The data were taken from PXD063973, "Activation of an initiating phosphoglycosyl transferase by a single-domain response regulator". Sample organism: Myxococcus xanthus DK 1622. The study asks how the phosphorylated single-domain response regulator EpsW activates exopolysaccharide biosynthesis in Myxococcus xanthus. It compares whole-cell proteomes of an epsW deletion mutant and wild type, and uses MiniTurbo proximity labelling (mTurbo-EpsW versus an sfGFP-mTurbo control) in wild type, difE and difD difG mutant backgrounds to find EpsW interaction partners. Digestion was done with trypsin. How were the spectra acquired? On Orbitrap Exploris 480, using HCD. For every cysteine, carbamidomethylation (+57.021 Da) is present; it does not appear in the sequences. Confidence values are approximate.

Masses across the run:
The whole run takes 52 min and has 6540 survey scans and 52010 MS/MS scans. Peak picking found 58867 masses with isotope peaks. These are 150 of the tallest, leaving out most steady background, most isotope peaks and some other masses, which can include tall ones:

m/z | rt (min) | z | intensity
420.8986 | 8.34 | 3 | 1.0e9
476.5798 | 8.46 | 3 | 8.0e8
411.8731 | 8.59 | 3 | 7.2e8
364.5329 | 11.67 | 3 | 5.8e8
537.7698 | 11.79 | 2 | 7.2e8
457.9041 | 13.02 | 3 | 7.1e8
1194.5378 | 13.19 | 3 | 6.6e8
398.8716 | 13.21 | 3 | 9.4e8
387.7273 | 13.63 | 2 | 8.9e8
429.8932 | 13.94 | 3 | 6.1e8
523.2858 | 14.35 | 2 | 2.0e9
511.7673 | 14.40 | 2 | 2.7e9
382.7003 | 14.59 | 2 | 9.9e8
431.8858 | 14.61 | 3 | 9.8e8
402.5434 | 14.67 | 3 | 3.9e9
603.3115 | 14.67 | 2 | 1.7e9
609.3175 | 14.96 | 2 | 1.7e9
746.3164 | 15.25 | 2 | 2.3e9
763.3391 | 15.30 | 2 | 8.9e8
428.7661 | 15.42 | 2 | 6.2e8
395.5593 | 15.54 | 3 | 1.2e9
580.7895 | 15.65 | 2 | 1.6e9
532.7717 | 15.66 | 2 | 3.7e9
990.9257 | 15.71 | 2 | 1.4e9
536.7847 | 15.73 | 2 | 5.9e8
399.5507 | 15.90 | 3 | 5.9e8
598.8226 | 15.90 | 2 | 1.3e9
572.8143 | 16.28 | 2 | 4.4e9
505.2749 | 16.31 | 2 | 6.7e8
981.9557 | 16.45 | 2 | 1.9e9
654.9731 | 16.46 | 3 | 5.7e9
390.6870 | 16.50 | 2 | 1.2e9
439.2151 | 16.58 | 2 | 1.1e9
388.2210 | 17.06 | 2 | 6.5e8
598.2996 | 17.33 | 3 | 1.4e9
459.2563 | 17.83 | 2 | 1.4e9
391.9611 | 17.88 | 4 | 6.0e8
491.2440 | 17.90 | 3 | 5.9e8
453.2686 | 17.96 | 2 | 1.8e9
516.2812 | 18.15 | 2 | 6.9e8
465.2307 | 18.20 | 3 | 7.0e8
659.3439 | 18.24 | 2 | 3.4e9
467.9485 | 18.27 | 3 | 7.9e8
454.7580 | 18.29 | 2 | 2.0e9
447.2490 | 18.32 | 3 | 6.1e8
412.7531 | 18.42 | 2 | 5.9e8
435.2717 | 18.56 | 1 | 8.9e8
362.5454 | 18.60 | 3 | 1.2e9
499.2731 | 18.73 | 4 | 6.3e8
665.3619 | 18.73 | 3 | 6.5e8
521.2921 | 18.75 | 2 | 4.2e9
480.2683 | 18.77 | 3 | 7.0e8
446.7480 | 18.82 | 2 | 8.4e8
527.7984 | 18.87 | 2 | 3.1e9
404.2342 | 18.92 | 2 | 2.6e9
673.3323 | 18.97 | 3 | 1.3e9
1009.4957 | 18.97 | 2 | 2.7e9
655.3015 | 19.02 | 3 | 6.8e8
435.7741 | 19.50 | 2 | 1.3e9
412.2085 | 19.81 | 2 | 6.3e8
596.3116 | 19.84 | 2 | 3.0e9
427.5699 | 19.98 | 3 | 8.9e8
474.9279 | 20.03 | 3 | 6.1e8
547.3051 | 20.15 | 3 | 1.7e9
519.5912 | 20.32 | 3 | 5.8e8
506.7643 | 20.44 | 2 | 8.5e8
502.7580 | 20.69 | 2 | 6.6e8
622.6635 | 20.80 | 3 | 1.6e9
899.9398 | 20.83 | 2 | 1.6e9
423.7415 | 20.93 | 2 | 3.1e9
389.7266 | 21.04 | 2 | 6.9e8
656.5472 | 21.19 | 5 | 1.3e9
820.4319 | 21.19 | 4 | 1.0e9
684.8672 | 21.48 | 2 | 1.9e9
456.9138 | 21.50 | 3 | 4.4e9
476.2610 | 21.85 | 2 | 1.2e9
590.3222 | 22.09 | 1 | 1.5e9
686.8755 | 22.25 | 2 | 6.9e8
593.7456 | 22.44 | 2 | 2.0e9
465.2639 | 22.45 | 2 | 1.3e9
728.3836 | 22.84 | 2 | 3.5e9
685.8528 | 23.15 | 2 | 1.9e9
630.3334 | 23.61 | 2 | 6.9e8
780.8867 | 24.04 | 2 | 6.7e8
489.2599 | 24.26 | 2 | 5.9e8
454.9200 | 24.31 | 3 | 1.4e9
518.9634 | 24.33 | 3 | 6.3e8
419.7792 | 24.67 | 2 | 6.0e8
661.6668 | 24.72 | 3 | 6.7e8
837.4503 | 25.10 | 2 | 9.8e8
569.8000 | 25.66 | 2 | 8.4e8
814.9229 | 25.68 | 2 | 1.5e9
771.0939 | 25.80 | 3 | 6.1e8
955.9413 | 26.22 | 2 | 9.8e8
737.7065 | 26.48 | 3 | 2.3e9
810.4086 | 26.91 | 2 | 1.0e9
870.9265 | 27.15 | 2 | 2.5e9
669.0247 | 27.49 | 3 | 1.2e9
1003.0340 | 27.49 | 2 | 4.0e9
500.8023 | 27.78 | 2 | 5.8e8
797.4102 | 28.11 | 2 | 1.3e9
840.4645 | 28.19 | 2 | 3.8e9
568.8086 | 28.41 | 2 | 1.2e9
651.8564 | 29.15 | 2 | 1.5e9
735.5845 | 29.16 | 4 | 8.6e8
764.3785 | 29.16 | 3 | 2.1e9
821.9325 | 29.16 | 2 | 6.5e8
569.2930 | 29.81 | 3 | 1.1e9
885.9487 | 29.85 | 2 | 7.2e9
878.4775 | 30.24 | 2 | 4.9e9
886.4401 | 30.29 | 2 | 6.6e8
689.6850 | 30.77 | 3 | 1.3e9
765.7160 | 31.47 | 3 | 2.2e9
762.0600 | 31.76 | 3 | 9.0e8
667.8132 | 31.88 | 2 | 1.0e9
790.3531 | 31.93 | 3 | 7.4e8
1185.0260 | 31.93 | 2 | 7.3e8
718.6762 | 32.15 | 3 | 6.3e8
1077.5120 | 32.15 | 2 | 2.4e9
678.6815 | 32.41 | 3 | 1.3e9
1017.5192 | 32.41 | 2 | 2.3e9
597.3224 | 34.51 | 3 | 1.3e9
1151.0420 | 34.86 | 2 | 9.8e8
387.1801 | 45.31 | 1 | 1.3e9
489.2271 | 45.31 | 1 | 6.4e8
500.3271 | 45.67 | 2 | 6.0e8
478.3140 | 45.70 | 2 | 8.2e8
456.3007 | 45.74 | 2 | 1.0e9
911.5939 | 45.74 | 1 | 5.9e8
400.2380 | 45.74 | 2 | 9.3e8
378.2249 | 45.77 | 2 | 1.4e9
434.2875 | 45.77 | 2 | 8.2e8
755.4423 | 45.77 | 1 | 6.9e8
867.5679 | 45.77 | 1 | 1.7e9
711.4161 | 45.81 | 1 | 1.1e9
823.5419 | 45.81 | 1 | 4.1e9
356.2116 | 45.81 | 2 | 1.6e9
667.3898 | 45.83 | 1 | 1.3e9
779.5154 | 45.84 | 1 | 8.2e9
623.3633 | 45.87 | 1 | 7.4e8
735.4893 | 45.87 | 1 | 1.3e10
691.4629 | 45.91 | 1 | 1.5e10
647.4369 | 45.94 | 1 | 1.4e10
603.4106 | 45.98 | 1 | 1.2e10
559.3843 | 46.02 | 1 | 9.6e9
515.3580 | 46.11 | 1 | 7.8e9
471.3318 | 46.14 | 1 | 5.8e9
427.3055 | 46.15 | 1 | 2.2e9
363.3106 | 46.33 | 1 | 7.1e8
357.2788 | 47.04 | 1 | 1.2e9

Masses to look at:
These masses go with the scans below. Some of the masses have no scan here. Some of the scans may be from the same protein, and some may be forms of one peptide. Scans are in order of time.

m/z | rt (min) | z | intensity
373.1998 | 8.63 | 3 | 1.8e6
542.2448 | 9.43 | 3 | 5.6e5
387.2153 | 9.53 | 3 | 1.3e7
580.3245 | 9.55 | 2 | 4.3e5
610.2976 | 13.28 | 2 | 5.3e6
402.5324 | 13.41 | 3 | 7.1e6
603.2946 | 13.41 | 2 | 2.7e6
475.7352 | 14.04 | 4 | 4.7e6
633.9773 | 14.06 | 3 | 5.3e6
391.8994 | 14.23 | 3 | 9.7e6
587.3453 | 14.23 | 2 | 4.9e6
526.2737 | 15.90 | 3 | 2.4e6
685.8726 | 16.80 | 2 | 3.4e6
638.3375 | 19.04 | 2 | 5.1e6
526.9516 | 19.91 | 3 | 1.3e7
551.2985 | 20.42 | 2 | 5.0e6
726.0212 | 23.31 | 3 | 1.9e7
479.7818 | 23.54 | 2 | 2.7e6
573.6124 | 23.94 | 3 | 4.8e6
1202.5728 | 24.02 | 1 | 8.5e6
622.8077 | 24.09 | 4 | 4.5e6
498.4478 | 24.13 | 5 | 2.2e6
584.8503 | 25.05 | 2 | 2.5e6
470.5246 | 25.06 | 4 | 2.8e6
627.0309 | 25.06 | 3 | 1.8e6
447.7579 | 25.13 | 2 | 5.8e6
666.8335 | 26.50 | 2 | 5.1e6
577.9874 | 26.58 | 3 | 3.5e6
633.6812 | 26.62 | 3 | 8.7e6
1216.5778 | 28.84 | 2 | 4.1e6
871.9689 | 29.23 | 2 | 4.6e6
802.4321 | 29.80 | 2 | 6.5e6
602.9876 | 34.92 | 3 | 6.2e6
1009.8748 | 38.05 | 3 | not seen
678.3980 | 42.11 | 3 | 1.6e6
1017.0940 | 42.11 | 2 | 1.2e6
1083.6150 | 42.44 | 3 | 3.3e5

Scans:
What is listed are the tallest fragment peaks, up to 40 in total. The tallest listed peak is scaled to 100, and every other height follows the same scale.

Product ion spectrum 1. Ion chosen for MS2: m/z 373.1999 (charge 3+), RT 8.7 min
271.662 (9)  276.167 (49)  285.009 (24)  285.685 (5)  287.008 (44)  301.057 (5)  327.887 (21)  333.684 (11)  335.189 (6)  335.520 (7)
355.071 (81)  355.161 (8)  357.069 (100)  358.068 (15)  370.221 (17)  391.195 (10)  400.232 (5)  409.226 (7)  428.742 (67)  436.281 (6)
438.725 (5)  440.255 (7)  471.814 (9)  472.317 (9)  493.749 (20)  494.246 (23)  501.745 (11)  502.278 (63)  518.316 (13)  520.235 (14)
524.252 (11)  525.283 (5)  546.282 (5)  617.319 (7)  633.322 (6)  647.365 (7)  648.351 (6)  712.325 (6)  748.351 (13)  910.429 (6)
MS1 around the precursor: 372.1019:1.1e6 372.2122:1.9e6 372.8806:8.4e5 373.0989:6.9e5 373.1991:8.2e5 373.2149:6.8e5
Peak annotations:
276.167	y(2)+ +TR
391.195	y(3)+ +D
520.235	y(4)+ +E
633.322	y(5)+ +I
748.351	y(6)+ +D
438.725	y(7)++ +K
493.749	y(8)-H2O++
494.246	y(8)-NH3++
Interpretation: LQKDIEDTR (very high)
Protein: Kinetoplast-associated protein (MXAN_2297, Q1DA05)

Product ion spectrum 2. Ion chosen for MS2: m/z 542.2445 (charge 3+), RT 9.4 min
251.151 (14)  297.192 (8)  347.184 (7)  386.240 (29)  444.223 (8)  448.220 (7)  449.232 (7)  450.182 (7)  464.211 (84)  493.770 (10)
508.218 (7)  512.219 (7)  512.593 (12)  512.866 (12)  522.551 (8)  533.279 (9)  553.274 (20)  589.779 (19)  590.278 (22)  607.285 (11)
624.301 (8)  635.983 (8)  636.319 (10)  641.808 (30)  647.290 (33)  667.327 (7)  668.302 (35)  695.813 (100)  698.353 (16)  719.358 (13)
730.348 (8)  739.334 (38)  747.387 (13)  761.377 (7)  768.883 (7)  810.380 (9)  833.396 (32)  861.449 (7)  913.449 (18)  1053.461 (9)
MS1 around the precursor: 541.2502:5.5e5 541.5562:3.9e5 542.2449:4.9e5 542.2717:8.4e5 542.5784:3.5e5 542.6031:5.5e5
Peak annotations:
590.278	y(6)+
589.779	y(11)++
647.290	y(12)++ +D
695.813	y(13)++ +P
464.211	y(13)+++
739.334	y(14)++ +S
444.223	y(4)-H2O+
Interpretation: FSPDSERSEAGESAR (high)
Protein: Uncharacterized protein (MXAN_5175, Q1D1Z5)

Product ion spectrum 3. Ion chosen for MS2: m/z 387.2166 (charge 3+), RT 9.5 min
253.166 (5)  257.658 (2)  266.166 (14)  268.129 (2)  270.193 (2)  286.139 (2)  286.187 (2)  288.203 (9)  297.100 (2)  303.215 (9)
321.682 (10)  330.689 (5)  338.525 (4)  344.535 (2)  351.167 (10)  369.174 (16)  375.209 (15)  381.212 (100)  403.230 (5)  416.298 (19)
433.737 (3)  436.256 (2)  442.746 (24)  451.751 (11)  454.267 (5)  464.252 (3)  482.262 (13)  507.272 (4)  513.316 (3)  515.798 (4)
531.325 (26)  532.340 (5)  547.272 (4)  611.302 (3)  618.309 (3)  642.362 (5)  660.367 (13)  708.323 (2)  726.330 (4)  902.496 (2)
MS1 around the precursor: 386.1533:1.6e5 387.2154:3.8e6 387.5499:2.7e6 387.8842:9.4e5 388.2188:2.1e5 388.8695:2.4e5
Peak annotations:
303.215	y(2)+ +RK
416.298	y(3)+ +L
531.325	y(4)+ +D
266.166	y(4)++
660.367	y(5)+ +E
330.689	y(5)++
902.496	y(7)+ +EL
451.751	y(7)++
515.798	y(8)++ +K
507.272	b(8)++
286.187	y(2)-NH3+
513.316	y(4)-H2O+
642.362	y(5)-H2O+
321.682	y(5)-H2O++
442.746	y(7)-H2O++
369.174	b(3)-H2O+
482.262	b(4)-H2O+
611.302	b(5)-H2O+
726.330	b(6)-H2O+
381.212	precursor-H2O+++
270.193	internal LR
Interpretation: EKELEDLRK (very high)
Protein: Kinetoplast-associated protein (MXAN_2297, Q1DA05)

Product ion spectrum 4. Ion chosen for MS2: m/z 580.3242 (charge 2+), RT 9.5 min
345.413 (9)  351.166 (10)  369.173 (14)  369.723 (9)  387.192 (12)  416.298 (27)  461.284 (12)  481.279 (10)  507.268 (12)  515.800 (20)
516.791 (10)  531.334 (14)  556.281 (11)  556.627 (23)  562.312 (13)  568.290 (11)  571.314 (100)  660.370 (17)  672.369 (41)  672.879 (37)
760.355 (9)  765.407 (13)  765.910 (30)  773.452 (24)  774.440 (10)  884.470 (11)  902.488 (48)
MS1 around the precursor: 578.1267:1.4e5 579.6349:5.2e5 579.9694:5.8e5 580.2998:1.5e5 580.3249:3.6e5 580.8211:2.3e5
Same neutral mass as scan 3, in a different charge state and at about the same time. Shared peaks include that scan's b(8)++, y(3)+, y(4)+, y(5)+, y(7)+ and y(8)++.
Peak annotations:
416.298	y(3)+ +LRK
531.334	y(4)+ +D
660.370	y(5)+ +E
773.452	y(6)+ +L
902.488	y(7)+ +E
515.800	y(8)++ +K
387.192	b(3)+ +EKE
507.268	b(8)++
369.173	b(3)-H2O+
571.314	precursor-H2O++
Interpretation: EKELEDLRK (high)
Protein: Kinetoplast-associated protein (MXAN_2297, Q1DA05)

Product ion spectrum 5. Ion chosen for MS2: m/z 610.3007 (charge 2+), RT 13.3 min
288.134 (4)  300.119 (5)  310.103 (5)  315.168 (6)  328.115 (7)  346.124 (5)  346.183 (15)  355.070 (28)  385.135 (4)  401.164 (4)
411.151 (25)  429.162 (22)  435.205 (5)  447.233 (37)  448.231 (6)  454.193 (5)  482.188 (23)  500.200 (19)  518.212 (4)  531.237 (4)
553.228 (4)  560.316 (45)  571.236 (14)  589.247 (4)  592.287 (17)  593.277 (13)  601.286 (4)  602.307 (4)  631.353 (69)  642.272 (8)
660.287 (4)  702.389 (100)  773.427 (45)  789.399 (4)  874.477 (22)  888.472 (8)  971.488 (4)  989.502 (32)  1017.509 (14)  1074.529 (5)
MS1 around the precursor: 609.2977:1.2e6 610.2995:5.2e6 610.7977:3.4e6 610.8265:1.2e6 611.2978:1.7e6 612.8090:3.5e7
Peak annotations:
346.183	y(3)+ +GNR
447.233	y(4)+ +T
560.316	y(5)+ +I
631.353	y(6)+ +A
702.389	y(7)+ +A
773.427	y(8)+ +A
874.477	y(9)+ +T
989.502	y(10)+ +D
346.124	b(3)+ +ETD
518.212	b(5)+ +TA
589.247	b(6)+ +A
660.287	b(7)+ +A
971.488	y(10)-H2O+
328.115	b(3)-H2O+
429.162	b(4)-H2O+
500.200	b(5)-H2O+
571.236	b(6)-H2O+
642.272	b(7)-H2O+
315.168	internal TAAA
Interpretation: ETDTAAAITGNR (very high)
Protein: Kinetoplast-associated protein (MXAN_2297, Q1DA05)

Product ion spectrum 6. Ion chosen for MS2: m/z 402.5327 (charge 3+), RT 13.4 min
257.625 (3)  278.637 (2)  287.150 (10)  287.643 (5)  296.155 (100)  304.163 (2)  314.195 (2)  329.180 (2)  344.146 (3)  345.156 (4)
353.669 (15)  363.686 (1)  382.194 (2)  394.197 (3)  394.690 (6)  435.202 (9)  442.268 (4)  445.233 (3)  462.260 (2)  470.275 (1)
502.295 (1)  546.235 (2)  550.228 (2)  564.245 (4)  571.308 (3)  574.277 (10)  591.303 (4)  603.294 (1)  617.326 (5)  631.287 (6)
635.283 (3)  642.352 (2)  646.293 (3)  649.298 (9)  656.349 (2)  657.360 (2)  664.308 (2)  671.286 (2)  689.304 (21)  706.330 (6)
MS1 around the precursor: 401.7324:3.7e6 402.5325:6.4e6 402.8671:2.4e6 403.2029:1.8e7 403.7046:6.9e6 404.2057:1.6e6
Peak annotations:
304.163	y(2)+ +ER
435.202	y(3)+ +M
564.245	y(4)+ +E
635.283	y(5)+ +A
329.180	b(3)+ +KAE
442.268	b(4)+ +L
571.308	b(5)+ +E
642.352	b(6)+ +A
546.235	y(4)-H2O+
603.294	precursor++
Interpretation: KAELEAEMER (high)
Protein: Kinetoplast-associated protein (MXAN_2297, Q1DA05)

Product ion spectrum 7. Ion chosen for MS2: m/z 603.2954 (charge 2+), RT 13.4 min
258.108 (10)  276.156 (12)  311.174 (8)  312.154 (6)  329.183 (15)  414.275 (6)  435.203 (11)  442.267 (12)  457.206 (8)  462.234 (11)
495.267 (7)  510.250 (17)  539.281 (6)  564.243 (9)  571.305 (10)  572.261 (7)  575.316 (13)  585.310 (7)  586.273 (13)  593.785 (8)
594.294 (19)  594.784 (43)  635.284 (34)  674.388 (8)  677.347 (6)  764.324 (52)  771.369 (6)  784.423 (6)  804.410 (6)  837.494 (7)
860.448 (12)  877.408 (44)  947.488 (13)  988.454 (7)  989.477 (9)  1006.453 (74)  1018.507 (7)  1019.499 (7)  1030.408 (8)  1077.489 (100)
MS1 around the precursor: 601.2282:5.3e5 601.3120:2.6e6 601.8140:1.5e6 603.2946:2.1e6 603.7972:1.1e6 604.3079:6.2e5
The same neutral mass as scan 6, at another charge and at about the same time. Shared peaks include scan 6's b(3)+, b(4)+, b(5)+, y(3)+, y(4)+ and y(5)+.
Peak annotations:
435.203	y(3)+ +MER
564.243	y(4)+ +E
635.284	y(5)+ +A
764.324	y(6)+ +E
877.408	y(7)+ +L
1006.453	y(8)+ +E
1077.489	y(9)+ +A
329.183	b(3)+ +KAE
442.267	b(4)+ +L
571.305	b(5)+ +E
311.174	b(3)-H2O+
312.154	b(3)-NH3+
594.294	precursor-H2O++
594.784	precursor-NH3++
Interpretation: KAELEAEMER (very high)
Protein: Kinetoplast-associated protein (MXAN_2297, Q1DA05)

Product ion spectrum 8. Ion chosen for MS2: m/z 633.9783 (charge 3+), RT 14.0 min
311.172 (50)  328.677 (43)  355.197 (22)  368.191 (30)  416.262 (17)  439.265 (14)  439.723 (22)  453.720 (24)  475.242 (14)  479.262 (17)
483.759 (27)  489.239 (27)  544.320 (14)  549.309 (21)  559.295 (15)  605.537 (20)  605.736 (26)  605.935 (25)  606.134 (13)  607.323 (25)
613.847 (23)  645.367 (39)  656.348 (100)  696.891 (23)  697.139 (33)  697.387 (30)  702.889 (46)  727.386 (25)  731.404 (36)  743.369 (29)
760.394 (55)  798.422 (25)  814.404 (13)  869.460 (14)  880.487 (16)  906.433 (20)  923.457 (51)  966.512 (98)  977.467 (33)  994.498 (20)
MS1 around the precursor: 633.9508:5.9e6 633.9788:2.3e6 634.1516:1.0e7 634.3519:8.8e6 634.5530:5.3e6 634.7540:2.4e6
Peak annotations:
416.262	y(3)+ +LQR
544.320	y(4)+ +Q
645.367	y(5)+ +T
760.394	y(6)+ +D
923.457	y(7)+ +Y
994.498	y(8)+ +A
743.369	b(6)+
906.433	b(7)+ +Y
453.720	b(7)++
977.467	b(8)+ +A
489.239	b(8)++
Interpretation: KRAEEEYAYDTQLQR (very high)
Protein: Kinetoplast-associated protein (MXAN_2297, Q1DA05)
Probable second peptide in the scan: AAPAAPAAQPKPPAPAPEKPAAAKPAAAPAQAGGR (5+, m/z 633.95): b(4)+ 311.172, b(6)+ 479.262, y(6)+ 559.295, y(7)+ 656.348, y(8)+ 727.386, y(9)+ 798.422, y(10)+ 869.460, y(11)+ 966.512

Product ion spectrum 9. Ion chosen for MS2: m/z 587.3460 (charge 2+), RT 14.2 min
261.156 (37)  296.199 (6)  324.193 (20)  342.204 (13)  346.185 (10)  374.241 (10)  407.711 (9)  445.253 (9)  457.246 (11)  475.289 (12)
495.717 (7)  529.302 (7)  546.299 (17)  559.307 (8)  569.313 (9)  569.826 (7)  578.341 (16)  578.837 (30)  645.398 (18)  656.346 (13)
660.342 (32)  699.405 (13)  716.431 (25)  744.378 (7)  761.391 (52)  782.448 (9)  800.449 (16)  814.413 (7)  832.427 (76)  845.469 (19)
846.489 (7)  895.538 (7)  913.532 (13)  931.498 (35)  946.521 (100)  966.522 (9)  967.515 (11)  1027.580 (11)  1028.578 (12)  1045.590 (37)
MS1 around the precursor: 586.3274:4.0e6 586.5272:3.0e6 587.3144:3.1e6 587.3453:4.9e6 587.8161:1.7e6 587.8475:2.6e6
Peak annotations:
261.156	y(2)+ +NK
374.241	y(3)+ +I
475.289	y(4)+ +T
645.398	y(6)+ +GL
716.431	y(7)+ +A
845.469	y(8)+ +E
946.521	y(9)+ +T
1045.590	y(10)+ +V
529.302	b(5)+
699.405	b(7)+ +GL
800.449	b(8)+ +T
913.532	b(9)+ +I
1027.580	b(10)+ +N
782.448	b(8)-H2O+
578.341	precursor-H2O++
578.837	precursor-NH3++
1028.578	b(10)+ isotope
Interpretation: KVTEAGLTINK (very high)
Protein: Kinetoplast-associated protein (MXAN_2297, Q1DA05)
Probable second peptide in the scan: ELVATNTVNGR (2+, m/z 587.31): b(3)+ 342.204, y(3)+ 346.185, y(4)+ 445.253, y(5)+ 546.299, y(6)+ 660.342, y(7)+ 761.391, y(8)+ 832.427, y(9)+ 931.498

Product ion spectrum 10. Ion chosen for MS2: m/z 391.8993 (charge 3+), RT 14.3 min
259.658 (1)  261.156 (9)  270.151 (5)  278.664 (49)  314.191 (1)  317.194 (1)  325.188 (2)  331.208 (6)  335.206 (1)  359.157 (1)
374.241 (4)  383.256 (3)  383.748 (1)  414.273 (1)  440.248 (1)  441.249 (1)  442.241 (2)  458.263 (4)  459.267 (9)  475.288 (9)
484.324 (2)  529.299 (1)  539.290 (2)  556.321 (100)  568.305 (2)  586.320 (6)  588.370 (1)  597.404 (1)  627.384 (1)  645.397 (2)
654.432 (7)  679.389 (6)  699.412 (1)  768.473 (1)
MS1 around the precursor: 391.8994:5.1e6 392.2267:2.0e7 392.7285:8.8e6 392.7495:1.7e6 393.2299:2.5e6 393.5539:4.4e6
The same neutral mass as scan 9, in a different charge state and at about the same time. The peaks in common include that scan's b(5)+, b(7)+, y(2)+, y(3)+, y(4)+ and y(6)+.
Peak annotations:
261.156	y(2)+ +NK
374.241	y(3)+ +I
475.288	y(4)+ +T
588.370	y(5)+ +L
645.397	y(6)+ +G
458.263	b(4)+
529.299	b(5)+ +A
586.320	b(6)+ +G
699.412	b(7)+ +L
627.384	y(6)-H2O+
314.191	y(6)-H2O++
440.248	b(4)-H2O+
568.305	b(6)-H2O+
Interpretation: KVTEAGLTINK (very high)
Protein: Kinetoplast-associated protein (MXAN_2297, Q1DA05)

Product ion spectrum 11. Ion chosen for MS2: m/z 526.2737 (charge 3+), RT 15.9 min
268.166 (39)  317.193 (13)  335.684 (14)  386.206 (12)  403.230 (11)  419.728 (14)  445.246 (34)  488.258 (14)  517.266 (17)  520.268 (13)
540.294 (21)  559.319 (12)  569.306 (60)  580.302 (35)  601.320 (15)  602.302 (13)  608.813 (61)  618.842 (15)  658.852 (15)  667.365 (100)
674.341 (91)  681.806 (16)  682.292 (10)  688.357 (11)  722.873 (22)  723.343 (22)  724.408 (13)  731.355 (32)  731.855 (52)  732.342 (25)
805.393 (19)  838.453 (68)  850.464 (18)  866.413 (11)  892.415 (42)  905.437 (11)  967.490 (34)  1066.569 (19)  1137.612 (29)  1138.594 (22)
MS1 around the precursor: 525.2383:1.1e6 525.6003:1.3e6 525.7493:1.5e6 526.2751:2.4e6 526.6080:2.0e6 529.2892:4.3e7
Peak annotations:
403.230	y(3)+ +QQK
540.294	y(4)+ +H
724.408	y(6)+ +AL
967.490	y(8)+ +NE
1066.569	y(9)+ +V
1137.612	y(10)+ +A
569.306	y(10)++
618.842	y(11)++ +V
667.365	y(12)++ +P
445.246	y(12)+++
386.206	y(3)-NH3+
658.852	y(12)-NH3++
722.873	y(13)-NH3++
520.268	precursor-H2O+++
268.166	internal PVA
Interpretation: DQPVAVNEALHQQK (high)
Protein: Uncharacterized protein (MXAN_5175, Q1D1Z5)

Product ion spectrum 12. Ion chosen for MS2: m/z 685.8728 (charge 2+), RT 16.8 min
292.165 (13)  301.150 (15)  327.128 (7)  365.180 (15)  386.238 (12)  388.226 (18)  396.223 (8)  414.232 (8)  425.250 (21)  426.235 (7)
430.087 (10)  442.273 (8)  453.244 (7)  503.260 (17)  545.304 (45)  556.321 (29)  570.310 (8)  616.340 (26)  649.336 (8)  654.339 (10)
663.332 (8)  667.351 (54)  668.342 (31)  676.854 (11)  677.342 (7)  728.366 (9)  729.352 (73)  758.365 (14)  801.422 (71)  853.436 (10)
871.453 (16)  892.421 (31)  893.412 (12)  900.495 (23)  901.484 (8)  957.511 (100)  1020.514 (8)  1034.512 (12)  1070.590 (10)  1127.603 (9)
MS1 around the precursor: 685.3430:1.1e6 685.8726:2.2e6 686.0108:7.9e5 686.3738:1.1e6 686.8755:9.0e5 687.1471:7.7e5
Peak annotations:
545.304	y(5)+
616.340	y(6)+ +A
801.422	y(8)+ +NA
900.495	y(9)+ +V
957.511	y(10)+ +G
1070.590	y(11)+ +L
1127.603	y(12)+ +G
301.150	b(4)+
414.232	b(5)+ +L
396.223	b(5)-H2O+
453.244	b(6)-H2O+
386.238	a(5)+
Interpretation: ATAGLGVNAAPTATR (very high)
Protein: Novel STAND NTPase 3 domain-containing protein (MXAN_1907, Q1DB21)
Probable second peptide in the scan: ADSAKGDIIYKYPENNVR (3+, m/z 685.02): y(6)+ 728.366, b(8)+ 758.365, b(9)+ 871.453, b(10)+ 1034.512

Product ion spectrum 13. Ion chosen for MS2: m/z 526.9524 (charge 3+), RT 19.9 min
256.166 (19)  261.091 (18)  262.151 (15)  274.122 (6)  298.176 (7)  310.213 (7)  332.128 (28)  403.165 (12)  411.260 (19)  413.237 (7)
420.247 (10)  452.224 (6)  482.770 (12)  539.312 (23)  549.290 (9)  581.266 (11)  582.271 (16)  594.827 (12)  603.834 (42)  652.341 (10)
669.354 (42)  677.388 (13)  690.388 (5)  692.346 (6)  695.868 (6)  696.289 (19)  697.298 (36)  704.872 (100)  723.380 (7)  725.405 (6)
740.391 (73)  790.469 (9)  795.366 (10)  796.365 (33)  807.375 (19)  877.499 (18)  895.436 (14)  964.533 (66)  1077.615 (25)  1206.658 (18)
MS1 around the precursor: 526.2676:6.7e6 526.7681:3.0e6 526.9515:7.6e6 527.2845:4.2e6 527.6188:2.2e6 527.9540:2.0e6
Peak annotations:
420.247	y(4)+
549.290	y(5)+ +E
677.388	y(6)+ +K
790.469	y(7)+ +L
877.499	y(8)+ +S
964.533	y(9)+ +S
482.770	y(9)++
1077.615	y(10)+ +I
539.312	y(10)++
1206.658	y(11)+ +E
603.834	y(11)++
669.354	y(12)++ +M
704.872	y(13)++ +A
740.391	y(14)++ +A
594.827	y(11)-H2O++
695.868	y(13)-H2O++
261.091	internal ME
274.122	internal AAM
332.128	internal AME
403.165	internal AAME
Interpretation: VAAMEISSLKETATK (very high)
Protein: Kinetoplast-associated protein (MXAN_2297, Q1DA05)

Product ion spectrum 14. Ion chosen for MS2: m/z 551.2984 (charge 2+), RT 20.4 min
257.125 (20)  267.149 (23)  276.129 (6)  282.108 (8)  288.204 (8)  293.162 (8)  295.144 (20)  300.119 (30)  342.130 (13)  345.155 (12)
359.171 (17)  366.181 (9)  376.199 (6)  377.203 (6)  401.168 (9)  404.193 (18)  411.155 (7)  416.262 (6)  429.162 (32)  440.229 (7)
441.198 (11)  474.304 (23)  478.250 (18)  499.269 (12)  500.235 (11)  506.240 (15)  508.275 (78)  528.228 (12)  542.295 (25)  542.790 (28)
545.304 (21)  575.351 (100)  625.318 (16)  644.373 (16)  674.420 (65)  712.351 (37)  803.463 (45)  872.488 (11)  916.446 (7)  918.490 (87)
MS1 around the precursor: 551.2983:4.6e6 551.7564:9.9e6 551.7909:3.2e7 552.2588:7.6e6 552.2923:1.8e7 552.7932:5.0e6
Peak annotations:
416.262	y(4)+
545.304	y(5)+ +E
644.373	y(6)+ +V
872.488	y(8)+ +DL
441.198	b(4)-NH3+
542.295	precursor-H2O++
542.790	precursor-NH3++
Interpretation: QTDLVEAVAR (high)
Protein: 3-deoxy-8-phosphooctulonate synthase (kdsA, Q1DDB8)
Probable second peptide in the scan: SPDEVTSVLR (2+, m/z 551.79): y(2)+ 288.204, b(3)+ 300.119, b(4)+ 429.162, y(4)+ 474.304, b(5)+ 528.228, y(5)+ 575.351, y(6)+ 674.420, y(7)+ 803.463, y(8)+ 918.490

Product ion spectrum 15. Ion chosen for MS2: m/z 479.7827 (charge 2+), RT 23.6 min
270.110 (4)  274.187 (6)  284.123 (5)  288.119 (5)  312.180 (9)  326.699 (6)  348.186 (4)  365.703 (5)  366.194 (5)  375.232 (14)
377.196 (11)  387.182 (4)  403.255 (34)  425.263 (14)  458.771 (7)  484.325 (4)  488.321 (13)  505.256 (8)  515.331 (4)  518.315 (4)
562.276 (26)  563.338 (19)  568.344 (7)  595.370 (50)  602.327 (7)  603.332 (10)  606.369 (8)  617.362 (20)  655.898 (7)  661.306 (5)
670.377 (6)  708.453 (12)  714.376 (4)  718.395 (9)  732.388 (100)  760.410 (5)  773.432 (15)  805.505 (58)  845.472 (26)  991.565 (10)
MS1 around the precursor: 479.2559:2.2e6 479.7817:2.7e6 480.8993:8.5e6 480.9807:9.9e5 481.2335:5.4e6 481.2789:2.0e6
Peak annotations:
375.232	y(3)+ +VTR
488.321	y(4)+ +L
617.362	y(5)+ +E
732.388	y(6)+ +D
845.472	y(7)+ +L
714.376	y(6)-H2O+
Interpretation: LLDELVTR (very high)
Protein: Uncharacterized protein (MXAN_5175, Q1D1Z5)
Probable second peptide in the scan: DVETGEPLGLIHR (3+, m/z 479.26): y(2)+ 312.180, y(3)+ 425.263, y(5)+ 595.370, y(6)+ 708.453, y(7)+ 805.505, y(9)+ 991.565

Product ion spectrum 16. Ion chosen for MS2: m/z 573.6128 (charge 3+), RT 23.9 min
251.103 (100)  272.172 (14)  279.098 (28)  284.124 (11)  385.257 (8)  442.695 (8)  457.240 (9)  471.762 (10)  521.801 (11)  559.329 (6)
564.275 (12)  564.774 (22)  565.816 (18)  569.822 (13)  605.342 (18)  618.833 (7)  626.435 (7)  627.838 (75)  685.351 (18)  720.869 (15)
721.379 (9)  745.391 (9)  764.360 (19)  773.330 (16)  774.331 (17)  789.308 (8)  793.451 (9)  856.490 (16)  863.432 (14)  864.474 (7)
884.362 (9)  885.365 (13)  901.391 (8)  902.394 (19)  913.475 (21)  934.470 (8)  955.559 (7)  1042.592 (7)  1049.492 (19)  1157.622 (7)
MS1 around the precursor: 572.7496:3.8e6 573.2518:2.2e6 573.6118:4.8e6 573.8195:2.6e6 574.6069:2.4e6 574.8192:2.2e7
Peak annotations:
272.172	y(2)+ +PR
385.257	y(3)+ +L
626.435	y(5)+ +IK
856.490	y(7)+ +DD
955.559	y(8)+ +V
1042.592	y(9)+ +S
521.801	y(9)++
1157.622	y(10)+ +D
627.838	y(11)++ +P
685.351	y(12)++ +D
457.240	y(12)+++
720.869	y(13)++ +A
279.098	b(2)+ +DY
618.833	y(11)-H2O++
251.103	a(2)+
284.124	internal ADP
Interpretation: DYADPDSVDDIKLPR (very high)
Protein: Vegetative protein (vegA, P07935)

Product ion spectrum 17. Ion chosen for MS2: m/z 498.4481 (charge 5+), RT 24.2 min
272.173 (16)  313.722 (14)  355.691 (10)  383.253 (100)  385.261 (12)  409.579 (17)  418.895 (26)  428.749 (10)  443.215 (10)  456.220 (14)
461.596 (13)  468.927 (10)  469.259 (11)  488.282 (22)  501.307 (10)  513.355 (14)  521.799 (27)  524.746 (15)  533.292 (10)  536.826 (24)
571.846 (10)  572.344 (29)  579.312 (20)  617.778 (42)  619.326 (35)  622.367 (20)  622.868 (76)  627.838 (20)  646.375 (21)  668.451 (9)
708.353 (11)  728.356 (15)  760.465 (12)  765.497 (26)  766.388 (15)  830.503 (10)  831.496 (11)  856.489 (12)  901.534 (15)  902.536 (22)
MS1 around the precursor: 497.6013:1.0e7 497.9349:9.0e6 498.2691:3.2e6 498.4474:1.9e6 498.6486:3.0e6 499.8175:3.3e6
Against scan 16, the neutral mass is about 769.39 Da heavier. Recurring here: that scan's y(2)+, y(7)+, y(9)++ and y(11)++.
Peak annotations:
272.173	y(2)+ +PR
513.355	y(4)+ +KL
313.722	y(5)++ +I
856.489	y(7)+ +DD
428.749	y(7)++
521.799	y(9)++ +SV
579.312	y(10)++ +D
627.838	y(11)++ +P
418.895	y(11)+++
456.220	b(4)+
443.215	b(7)++ +WKD
524.746	b(8)++ +Y
617.778	b(10)++ +AD
619.326	y(11)-NH3++
Interpretation: RPSDWKDYADPDSVDDIKLPR (very high)
Protein: Vegetative protein (vegA, P07935)
Probable second peptide in the scan: SCTAAVAALLEKEK (3+, m/z 497.60): y(4)+ 533.292, y(5)+ 646.375, y(7)+ 830.503, y(8)+ 901.534

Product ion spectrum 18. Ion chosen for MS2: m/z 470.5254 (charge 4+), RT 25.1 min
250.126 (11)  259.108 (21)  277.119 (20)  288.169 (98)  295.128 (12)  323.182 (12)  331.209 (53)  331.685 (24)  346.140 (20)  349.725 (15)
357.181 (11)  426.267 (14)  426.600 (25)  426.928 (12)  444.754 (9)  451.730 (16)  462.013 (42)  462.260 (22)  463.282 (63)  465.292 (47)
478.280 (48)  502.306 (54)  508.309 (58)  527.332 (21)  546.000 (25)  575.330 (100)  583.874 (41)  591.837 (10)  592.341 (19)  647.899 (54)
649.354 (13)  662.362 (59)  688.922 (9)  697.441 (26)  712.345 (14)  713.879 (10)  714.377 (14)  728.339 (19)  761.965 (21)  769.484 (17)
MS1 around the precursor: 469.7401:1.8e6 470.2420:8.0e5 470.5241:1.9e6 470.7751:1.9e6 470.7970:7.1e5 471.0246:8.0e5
Peak annotations:
463.282	y(8)++
527.332	y(9)++ +K
583.874	y(10)++ +L
647.899	y(11)++ +Q
697.441	y(12)++ +V
465.292	y(12)+++
761.965	y(13)++ +E
508.309	y(13)+++
546.000	y(14)+++ +I
357.181	b(3)+ +NEI
688.922	y(12)-NH3++
Interpretation: NEIEVQLKPLRDVVAR (high)
Protein: Vegetative protein (vegA, P07935)
Probable second peptide in the scan: EFSPFGVR (2+, m/z 469.74): b(2)+ 277.119, y(3)+ 331.209, y(4)+ 478.280, y(5)+ 575.330, y(6)+ 662.362

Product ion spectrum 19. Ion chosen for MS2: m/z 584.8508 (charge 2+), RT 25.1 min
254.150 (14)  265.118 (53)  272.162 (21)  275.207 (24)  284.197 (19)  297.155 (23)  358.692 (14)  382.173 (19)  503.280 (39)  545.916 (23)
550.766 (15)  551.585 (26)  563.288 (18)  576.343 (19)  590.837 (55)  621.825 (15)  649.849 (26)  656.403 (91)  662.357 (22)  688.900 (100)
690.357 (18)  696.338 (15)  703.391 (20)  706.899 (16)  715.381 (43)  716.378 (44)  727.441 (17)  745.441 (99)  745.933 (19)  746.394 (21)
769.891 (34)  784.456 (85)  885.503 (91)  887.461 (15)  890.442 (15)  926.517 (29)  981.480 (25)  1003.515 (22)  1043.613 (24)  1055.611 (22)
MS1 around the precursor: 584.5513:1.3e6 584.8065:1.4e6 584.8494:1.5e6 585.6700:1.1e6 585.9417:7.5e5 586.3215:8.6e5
Peak annotations:
656.403	y(6)+
727.441	y(7)+ +A
784.456	y(8)+ +G
885.503	y(9)+ +T
1055.611	y(11)+ +GL
284.197	b(3)+ +LGL
576.343	precursor-NH3++
254.150	internal GLT-H2O
272.162	internal GLT
Interpretation: LGLTGAPVIEAK (high)
Protein: Uncharacterized protein (MXAN_5175, Q1D1Z5)

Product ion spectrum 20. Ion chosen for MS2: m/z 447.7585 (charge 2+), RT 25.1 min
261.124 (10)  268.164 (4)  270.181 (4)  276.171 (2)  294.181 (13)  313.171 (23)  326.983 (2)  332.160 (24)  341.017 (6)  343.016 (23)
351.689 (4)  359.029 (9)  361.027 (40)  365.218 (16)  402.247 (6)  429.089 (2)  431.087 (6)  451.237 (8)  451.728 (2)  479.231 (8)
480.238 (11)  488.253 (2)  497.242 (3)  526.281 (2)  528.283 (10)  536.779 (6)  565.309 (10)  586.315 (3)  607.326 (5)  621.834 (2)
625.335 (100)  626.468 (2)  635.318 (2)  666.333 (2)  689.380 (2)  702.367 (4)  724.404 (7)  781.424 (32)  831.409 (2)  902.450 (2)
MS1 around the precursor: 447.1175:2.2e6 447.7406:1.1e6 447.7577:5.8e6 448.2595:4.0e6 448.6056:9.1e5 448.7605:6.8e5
Peak annotations:
294.181	y(2)+ +FK
365.218	y(3)+ +A
528.283	y(4)+ +Y
625.335	y(5)+ +P
313.171	y(5)++
724.404	y(6)+ +V
781.424	y(7)+ +G
270.181	b(3)+ +LGV
276.171	y(2)-H2O+
261.124	internal PY
332.160	internal PYA
479.231	internal PYAF
Interpretation: LGVPYAFK (very high)
Protein: 3-deoxy-8-phosphooctulonate synthase (kdsA, Q1DDB8)

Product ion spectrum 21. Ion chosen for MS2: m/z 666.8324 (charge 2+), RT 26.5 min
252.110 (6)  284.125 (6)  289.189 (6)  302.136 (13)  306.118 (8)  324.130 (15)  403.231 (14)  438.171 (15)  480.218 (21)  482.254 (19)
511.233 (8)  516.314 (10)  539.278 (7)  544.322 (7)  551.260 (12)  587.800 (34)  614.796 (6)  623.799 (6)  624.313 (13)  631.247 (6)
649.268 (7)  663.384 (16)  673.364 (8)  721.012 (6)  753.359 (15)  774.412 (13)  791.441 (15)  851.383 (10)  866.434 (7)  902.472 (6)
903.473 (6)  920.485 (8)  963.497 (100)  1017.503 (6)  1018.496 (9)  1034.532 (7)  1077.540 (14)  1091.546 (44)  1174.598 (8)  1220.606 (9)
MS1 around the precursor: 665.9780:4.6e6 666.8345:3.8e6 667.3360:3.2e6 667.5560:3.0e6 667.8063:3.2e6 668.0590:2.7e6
Peak annotations:
511.233	y(4)+
624.313	y(5)+ +L
753.359	y(6)+ +E
866.434	y(7)+ +I
963.497	y(8)+ +P
482.254	y(8)++
1077.540	y(9)+ +N
539.278	y(9)++
1174.598	y(10)+ +P
587.800	y(10)++
614.796	y(11)-NH3++
Interpretation: SAPNPIELCGFK (very high)
Protein: 3-deoxy-8-phosphooctulonate synthase (kdsA, Q1DDB8)
Probable second peptide in the scan: VSDVFSDPMDQTEQQLR (3+, m/z 665.64): b(3)+ 302.136, y(4)+ 544.322, y(5)+ 673.364, y(6)+ 774.412, y(7)+ 902.472, y(8)+ 1017.503

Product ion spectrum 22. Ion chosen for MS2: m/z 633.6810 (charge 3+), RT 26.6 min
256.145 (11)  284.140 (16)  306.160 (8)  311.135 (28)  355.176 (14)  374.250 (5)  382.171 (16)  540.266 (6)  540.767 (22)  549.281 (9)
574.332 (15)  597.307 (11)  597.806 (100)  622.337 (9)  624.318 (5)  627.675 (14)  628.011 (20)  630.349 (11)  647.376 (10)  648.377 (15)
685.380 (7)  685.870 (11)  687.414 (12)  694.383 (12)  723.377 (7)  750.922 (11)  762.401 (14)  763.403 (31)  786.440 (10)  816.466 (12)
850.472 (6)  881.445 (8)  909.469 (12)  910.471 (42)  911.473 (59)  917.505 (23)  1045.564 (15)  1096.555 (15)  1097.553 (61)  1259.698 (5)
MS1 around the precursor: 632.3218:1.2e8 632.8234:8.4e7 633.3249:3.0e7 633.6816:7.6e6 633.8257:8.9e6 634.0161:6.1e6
Peak annotations:
374.250	y(3)+ +AKR
574.332	y(5)+ +AE
687.414	y(6)+ +L
816.466	y(7)+ +E
917.505	y(8)+ +T
1045.564	y(9)+ +Q
1259.698	y(11)+ +TL
630.349	y(11)++
694.383	y(12)++ +Q
750.922	y(13)++ +L
786.440	y(14)++ +A
850.472	y(15)++ +Q
685.380	y(12)-H2O++
685.870	y(12)-NH3++
311.135	b(3)-NH3+
382.171	b(4)-NH3+
622.337	b(6)-H2O+
723.377	b(7)-H2O+
627.675	precursor-H2O+++
628.011	precursor-NH3+++
Interpretation: QAQALQTLQTELAEAKR (very high)
Protein: Kinetoplast-associated protein (MXAN_2297, Q1DA05)
Probable second peptide in the scan: APWFDGGATLTK (2+, m/z 632.32): b(3)+ 355.176, y(7)+ 647.376, y(8)+ 762.401, y(9)+ 909.469

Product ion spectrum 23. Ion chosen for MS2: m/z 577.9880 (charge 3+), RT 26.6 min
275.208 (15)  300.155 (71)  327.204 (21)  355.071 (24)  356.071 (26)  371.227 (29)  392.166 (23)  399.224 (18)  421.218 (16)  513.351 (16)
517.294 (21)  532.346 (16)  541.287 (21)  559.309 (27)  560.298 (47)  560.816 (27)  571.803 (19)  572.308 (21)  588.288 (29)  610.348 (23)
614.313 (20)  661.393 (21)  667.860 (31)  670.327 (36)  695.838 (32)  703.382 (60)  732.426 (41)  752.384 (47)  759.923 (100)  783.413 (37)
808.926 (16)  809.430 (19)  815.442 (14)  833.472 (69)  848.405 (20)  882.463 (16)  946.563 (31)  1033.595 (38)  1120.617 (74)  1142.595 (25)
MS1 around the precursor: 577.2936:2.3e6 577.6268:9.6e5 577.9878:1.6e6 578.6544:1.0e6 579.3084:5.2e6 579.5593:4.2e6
Peak annotations:
275.208	y(2)+ +KK
532.346	y(5)+ +SAV
661.393	y(6)+ +E
732.426	y(7)+ +A
833.472	y(8)+ +T
946.563	y(9)+ +L
1033.595	y(10)+ +S
517.294	y(10)++
1120.617	y(11)+ +S
560.816	y(11)++
610.348	y(12)++ +V
667.860	y(13)++ +D
703.382	y(14)++ +A
759.923	y(15)++ +L
327.204	b(3)+ +NVL
882.463	b(9)-NH3+
572.308	precursor-NH3+++
300.155	internal LAD
399.224	internal VLAD
Interpretation: NVLADVSSLTAESAVKK (very high)
Protein: Kinetoplast-associated protein (MXAN_2297, Q1DA05)
Probable second peptide in the scan: PFM[+15.9949]PVPYVIEQTHR (3+, m/z 577.30): b(3)+ 392.166, y(4)+ 541.287, b(5)+ 588.288, y(5)+ 670.327, y(6)+ 783.413, b(7)+ 848.405, y(9)+ 1142.595

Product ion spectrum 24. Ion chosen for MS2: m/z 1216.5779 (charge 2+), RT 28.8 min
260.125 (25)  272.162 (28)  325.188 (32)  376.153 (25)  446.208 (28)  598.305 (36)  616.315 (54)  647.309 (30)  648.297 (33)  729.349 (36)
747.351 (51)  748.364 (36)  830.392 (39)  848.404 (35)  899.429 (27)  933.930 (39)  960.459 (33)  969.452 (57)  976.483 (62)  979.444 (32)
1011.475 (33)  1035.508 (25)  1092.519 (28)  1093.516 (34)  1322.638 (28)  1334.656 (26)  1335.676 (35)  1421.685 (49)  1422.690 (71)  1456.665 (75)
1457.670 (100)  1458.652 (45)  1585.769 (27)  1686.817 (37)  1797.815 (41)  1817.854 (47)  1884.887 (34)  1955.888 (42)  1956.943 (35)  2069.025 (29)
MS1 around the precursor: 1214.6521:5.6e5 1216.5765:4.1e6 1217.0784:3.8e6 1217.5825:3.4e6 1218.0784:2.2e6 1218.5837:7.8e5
Peak annotations: no assignments
Interpretation: none found

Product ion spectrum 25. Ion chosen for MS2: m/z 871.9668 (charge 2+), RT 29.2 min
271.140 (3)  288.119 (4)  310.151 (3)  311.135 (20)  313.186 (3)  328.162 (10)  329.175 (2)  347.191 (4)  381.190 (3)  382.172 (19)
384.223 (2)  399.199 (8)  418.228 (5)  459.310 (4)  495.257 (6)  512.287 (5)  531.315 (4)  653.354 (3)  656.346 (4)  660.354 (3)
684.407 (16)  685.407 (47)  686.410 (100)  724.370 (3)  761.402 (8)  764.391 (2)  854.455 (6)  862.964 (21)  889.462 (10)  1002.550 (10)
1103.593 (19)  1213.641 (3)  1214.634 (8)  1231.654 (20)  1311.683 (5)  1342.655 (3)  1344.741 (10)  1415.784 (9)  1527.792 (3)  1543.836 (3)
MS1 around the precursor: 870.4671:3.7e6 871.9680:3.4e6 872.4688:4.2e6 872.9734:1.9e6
Against scan 22, the neutral mass is about 156.10 Da lighter. Moved by the same mass: that scan's y(5)+ to 418.228 (y(4)+ here), y(6)+ to 531.315 (y(5)+ here), y(7)+ to 660.354 (y(6)+ here), y(8)+ to 761.402 (y(7)+ here), y(9)+ to 889.462 (y(8)+ here).
Peak annotations:
347.191	y(3)+ +EAK
418.228	y(4)+ +A
531.315	y(5)+ +L
660.354	y(6)+ +E
761.402	y(7)+ +T
889.462	y(8)+ +Q
1002.550	y(9)+ +L
1103.593	y(10)+ +T
1231.654	y(11)+ +Q
1344.741	y(12)+ +L
1415.784	y(13)+ +A
1543.836	y(14)+ +Q
328.162	b(3)+ +QAQ
399.199	b(4)+ +A
512.287	b(5)+ +L
1213.641	y(11)-H2O+
1214.634	y(11)-NH3+
310.151	b(3)-H2O+
311.135	b(3)-NH3+
381.190	b(4)-H2O+
382.172	b(4)-NH3+
495.257	b(5)-NH3+
724.370	b(7)-NH3+
862.964	precursor-H2O++
271.140	internal AQA
313.186	internal QAL
384.223	internal AQAL
Interpretation: QAQALQTLQTELAEAK (very high)
Protein: Kinetoplast-associated protein (MXAN_2297, Q1DA05)

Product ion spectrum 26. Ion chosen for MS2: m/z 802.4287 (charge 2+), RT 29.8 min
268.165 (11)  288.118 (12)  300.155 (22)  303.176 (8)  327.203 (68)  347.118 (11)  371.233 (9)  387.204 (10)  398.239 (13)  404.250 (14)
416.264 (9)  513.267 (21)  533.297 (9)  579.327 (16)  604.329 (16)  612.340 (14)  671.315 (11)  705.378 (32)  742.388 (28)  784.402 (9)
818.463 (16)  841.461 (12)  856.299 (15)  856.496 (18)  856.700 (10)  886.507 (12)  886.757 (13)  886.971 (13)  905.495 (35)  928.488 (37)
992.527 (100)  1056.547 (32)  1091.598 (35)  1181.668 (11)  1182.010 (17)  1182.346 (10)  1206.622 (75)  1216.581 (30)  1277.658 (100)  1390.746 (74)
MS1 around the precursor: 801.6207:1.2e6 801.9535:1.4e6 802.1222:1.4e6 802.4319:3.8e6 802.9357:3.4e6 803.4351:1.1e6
Against scan 23, the neutral mass is about 128.10 Da lighter. The peaks in common include scan 23's b(3)+. Shifted by that mass: that scan's y(5)+ to 404.250 (y(4)+ here), y(6)+ to 533.297 (y(5)+ here), y(7)+ to 604.329 (y(6)+ here), y(8)+ to 705.378 (y(7)+ here), y(9)+ to 818.463 (y(8)+ here).
Peak annotations:
404.250	y(4)+
533.297	y(5)+ +E
604.329	y(6)+ +A
705.378	y(7)+ +T
818.463	y(8)+ +L
905.495	y(9)+ +S
992.527	y(10)+ +S
1091.598	y(11)+ +V
1206.622	y(12)+ +D
1277.658	y(13)+ +A
1390.746	y(14)+ +L
327.203	b(3)+ +NVL
398.239	b(4)+ +A
513.267	b(5)+ +D
612.340	b(6)+ +V
288.118	internal AES
300.155	internal LAD
Interpretation: NVLADVSSLTAESAVK (very high)
Protein: Kinetoplast-associated protein (MXAN_2297, Q1DA05)
Probable second peptide in the scan: SLWCQSVYYLQR (2+, m/z 801.89): y(2)+ 303.176, b(3)+ 387.204, y(3)+ 416.264, y(4)+ 579.327, y(5)+ 742.388, y(6)+ 841.461, y(7)+ 928.488, y(8)+ 1056.547, y(9)+ 1216.581

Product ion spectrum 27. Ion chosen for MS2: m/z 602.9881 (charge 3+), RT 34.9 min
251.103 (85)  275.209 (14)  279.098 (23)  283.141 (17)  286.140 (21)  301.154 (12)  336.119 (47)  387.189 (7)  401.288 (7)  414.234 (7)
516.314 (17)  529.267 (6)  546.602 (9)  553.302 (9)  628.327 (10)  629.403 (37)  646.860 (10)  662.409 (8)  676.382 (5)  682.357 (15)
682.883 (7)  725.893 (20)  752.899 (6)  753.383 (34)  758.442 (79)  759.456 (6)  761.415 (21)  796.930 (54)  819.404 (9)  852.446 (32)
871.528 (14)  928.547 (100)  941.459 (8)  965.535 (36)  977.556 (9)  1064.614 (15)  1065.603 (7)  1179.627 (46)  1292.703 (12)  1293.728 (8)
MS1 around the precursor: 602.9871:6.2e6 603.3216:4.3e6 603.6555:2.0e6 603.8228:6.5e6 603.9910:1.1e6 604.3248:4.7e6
Peak annotations:
275.209	y(2)+ +KK
553.302	y(4)+ +YD
753.383	y(6)+ +AE
852.446	y(7)+ +V
965.535	y(8)+ +L
1064.614	y(9)+ +V
1179.627	y(10)+ +D
1292.703	y(11)+ +I
646.860	y(11)++
725.893	y(13)++ +SA
761.415	y(14)++ +A
796.930	y(15)++ +A
286.140	b(3)+ +DVA
628.327	b(7)+
752.899	y(14)-NH3++
301.154	internal AASA
387.189	internal SAID
Interpretation: DVAASAIDVLVAEYDKK (very high)
Protein: Kinetoplast-associated protein (MXAN_2297, Q1DA05)

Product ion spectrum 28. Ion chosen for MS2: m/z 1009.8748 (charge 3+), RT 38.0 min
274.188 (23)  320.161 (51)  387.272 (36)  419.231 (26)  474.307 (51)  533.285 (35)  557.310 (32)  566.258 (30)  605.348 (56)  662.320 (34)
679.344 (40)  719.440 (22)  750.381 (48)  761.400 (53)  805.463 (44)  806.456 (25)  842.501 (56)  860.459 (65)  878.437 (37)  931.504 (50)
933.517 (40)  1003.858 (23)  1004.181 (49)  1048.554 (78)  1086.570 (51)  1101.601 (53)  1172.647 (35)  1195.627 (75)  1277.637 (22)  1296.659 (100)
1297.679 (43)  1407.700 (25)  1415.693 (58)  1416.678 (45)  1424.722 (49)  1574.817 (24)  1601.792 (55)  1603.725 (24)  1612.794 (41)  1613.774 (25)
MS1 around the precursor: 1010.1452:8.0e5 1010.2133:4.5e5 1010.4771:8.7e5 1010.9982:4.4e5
Peak annotations:
533.285	y(5)+
662.320	y(6)+ +E
761.400	y(7)+ +V
860.459	y(8)+ +V
931.504	y(9)+ +A
1101.601	y(11)+ +GL
1172.647	y(12)+ +A
1574.817	b(16)+
320.161	internal VYG
Interpretation: APVYGFSLTGKPVADAPALAGLAVVEPGGFR (high)
Protein: UDP-N-acetylmuramoylalanine--D-glutamate ligase (murD, Q1D0S8)
Probable second peptide in the scan: EIHDAIAQGTDTYGMQTFDQSLMSLVR (3+, m/z 1009.81): y(2)+ 274.188, y(3)+ 387.272, y(4)+ 474.307, b(5)+ 566.258, y(5)+ 605.348, b(6)+ 679.344, b(7)+ 750.381, y(7)+ 805.463, b(8)+ 878.437, y(8)+ 933.517, y(11)+ 1296.659, y(12)+ 1424.722

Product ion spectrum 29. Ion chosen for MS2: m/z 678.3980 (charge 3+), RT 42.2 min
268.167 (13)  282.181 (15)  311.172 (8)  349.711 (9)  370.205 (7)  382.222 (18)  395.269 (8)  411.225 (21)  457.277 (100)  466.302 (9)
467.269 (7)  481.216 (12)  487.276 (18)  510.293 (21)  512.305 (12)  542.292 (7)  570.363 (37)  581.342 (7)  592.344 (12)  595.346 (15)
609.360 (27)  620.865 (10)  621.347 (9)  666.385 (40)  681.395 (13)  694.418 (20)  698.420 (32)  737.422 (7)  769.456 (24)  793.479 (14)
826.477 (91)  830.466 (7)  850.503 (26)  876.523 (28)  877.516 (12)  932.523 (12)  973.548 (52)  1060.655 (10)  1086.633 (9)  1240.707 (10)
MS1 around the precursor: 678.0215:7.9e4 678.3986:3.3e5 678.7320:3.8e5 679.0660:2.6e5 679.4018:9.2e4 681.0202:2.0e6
Peak annotations:
457.277	y(5)+
570.363	y(6)+ +I
698.420	y(7)+ +Q
349.711	y(7)++
769.456	y(8)+ +A
826.477	y(9)+ +G
973.548	y(10)+ +F
487.276	y(10)++
1086.633	y(11)+ +L
592.344	y(12)++ +P
1240.707	y(13)+ +G
620.865	y(13)++
282.181	b(3)+ +LAP
395.269	b(4)+ +L
466.302	b(5)+ +A
595.346	b(6)+ +E
694.418	b(7)+ +V
793.479	b(8)+ +V
850.503	b(9)+ +G
1060.655	b(11)+ +PL
681.395	y(7)-NH3+
268.167	internal GPL
311.172	internal PAAA
411.225	internal PLAE
510.293	internal PLAEV
609.360	internal PLAEVV
Interpretation: LAPLAEVVGPLFGAQIPAAAK (very high)
Protein: Vegetative protein (vegA, P07935)

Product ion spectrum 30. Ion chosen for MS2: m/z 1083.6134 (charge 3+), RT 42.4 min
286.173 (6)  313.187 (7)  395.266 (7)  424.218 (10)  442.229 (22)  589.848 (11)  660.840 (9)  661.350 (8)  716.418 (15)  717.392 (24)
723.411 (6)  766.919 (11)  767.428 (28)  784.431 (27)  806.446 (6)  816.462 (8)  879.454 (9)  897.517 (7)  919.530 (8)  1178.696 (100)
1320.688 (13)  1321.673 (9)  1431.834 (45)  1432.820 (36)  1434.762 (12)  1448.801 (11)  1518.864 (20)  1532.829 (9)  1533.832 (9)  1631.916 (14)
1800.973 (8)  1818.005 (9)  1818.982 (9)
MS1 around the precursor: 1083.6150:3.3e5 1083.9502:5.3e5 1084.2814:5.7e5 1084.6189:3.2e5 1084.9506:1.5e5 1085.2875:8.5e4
Peak annotations:
784.431	y(7)+
897.517	y(8)+ +L
1178.696	y(11)+ +PLA
589.848	y(11)++
1431.834	y(14)+ +PGV
716.418	y(14)++
1518.864	y(15)+ +S
442.229	b(5)+
806.446	b(9)+
919.530	b(10)+ +L
1320.688	b(14)+
1532.829	b(16)+ +LV
1631.916	b(17)+ +V
1818.005	b(19)+ +VS
424.218	b(5)-H2O+
1800.973	b(19)-NH3+
313.187	internal IQA
395.266	internal PLAL
1533.832	b(16)+ isotope
Interpretation: VSGPTPPGLLASQDLVVVSPGVPLALPEIQAAR (high)
Protein: UDP-N-acetylmuramoylalanine--D-glutamate ligase (murD, Q1D0S8)

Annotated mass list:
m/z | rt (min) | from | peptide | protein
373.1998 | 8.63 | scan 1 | LQKDIEDTR | Kinetoplast-associated protein (Q1DA05)
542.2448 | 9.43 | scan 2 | FSPDSERSEAGESAR | Uncharacterized protein (Q1D1Z5)
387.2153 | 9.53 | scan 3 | EKELEDLRK | Kinetoplast-associated protein (Q1DA05)
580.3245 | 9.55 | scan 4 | EKELEDLRK | Kinetoplast-associated protein (Q1DA05)
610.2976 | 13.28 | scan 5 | ETDTAAAITGNR | Kinetoplast-associated protein (Q1DA05)
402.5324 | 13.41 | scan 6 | KAELEAEMER | Kinetoplast-associated protein (Q1DA05)
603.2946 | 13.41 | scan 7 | KAELEAEMER | Kinetoplast-associated protein (Q1DA05)
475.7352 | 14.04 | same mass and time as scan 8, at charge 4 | KRAEEEYAYDTQLQR | Kinetoplast-associated protein (Q1DA05)
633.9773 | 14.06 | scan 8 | KRAEEEYAYDTQLQR | Kinetoplast-associated protein (Q1DA05)
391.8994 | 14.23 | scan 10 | KVTEAGLTINK | Kinetoplast-associated protein (Q1DA05)
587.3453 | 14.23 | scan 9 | KVTEAGLTINK | Kinetoplast-associated protein (Q1DA05)
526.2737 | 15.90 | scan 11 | DQPVAVNEALHQQK | Uncharacterized protein (Q1D1Z5)
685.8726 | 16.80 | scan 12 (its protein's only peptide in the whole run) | ATAGLGVNAAPTATR | Novel STAND NTPase 3 domain-containing protein (Q1DB21) (rests on one peptide)
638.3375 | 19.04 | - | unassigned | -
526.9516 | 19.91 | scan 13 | VAAMEISSLKETATK | Kinetoplast-associated protein (Q1DA05)
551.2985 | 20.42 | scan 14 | QTDLVEAVAR | kdsA
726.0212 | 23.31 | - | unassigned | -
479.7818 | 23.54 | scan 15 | LLDELVTR | Uncharacterized protein (Q1D1Z5)
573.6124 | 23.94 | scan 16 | DYADPDSVDDIKLPR | vegA
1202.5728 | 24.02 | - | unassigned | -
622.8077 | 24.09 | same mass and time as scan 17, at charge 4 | RPSDWKDYADPDSVDDIKLPR | vegA
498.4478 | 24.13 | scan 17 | RPSDWKDYADPDSVDDIKLPR | vegA
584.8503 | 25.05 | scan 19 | LGLTGAPVIEAK | Uncharacterized protein (Q1D1Z5)
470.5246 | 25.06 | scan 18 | NEIEVQLKPLRDVVAR | vegA
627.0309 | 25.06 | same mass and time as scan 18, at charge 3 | NEIEVQLKPLRDVVAR | vegA
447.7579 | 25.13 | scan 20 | LGVPYAFK | kdsA
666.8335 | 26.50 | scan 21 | SAPNPIELCGFK | kdsA
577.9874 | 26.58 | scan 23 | NVLADVSSLTAESAVKK | Kinetoplast-associated protein (Q1DA05)
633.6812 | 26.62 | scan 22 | QAQALQTLQTELAEAKR | Kinetoplast-associated protein (Q1DA05)
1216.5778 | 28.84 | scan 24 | unassigned | -
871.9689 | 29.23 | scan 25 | QAQALQTLQTELAEAK | Kinetoplast-associated protein (Q1DA05)
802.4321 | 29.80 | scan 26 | NVLADVSSLTAESAVK | Kinetoplast-associated protein (Q1DA05)
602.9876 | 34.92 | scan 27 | DVAASAIDVLVAEYDKK | Kinetoplast-associated protein (Q1DA05)
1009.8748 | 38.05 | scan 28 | APVYGFSLTGKPVADAPALAGLAVVEPGGFR | murD
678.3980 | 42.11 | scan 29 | LAPLAEVVGPLFGAQIPAAAK | vegA
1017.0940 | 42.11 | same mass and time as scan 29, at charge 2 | LAPLAEVVGPLFGAQIPAAAK | vegA
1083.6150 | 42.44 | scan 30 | VSGPTPPGLLASQDLVVVSPGVPLALPEIQAAR | murD

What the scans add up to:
- Scans 1, 3, 4, 5, 6, 7, 8, 9, 10, 13, 22, 23, 25, 26 and 27: 12 peptides of Kinetoplast-associated protein (MXAN_2297, Q1DA05). These scans cover residues 52-78, 115-150, 169-183, 223-231, 243-254 and 276-307 of its 342 residues.
- Scans 2, 11, 15 and 19: 4 peptides of Uncharacterized protein (MXAN_5175, Q1D1Z5). These scans cover residues 112-126, 490-503, 638-645 and 687-698 of its 713 residues.
- Scans 14, 20 and 21: 3 peptides of 3-deoxy-8-phosphooctulonate synthase (kdsA, Q1DDB8). These scans cover residues 2-13, 49-56 and 122-131 of its 278 residues.
- Scans 16, 17, 18 and 29: 4 peptides of Vegetative protein (vegA, P07935). These scans cover residues 13-28, 46-66 and 140-160 of its 178 residues.
- Scans 28 and 30: 2 peptides of UDP-N-acetylmuramoylalanine--D-glutamate ligase (murD, Q1D0S8). These scans cover residues 59-91 and 237-267 of its 455 residues.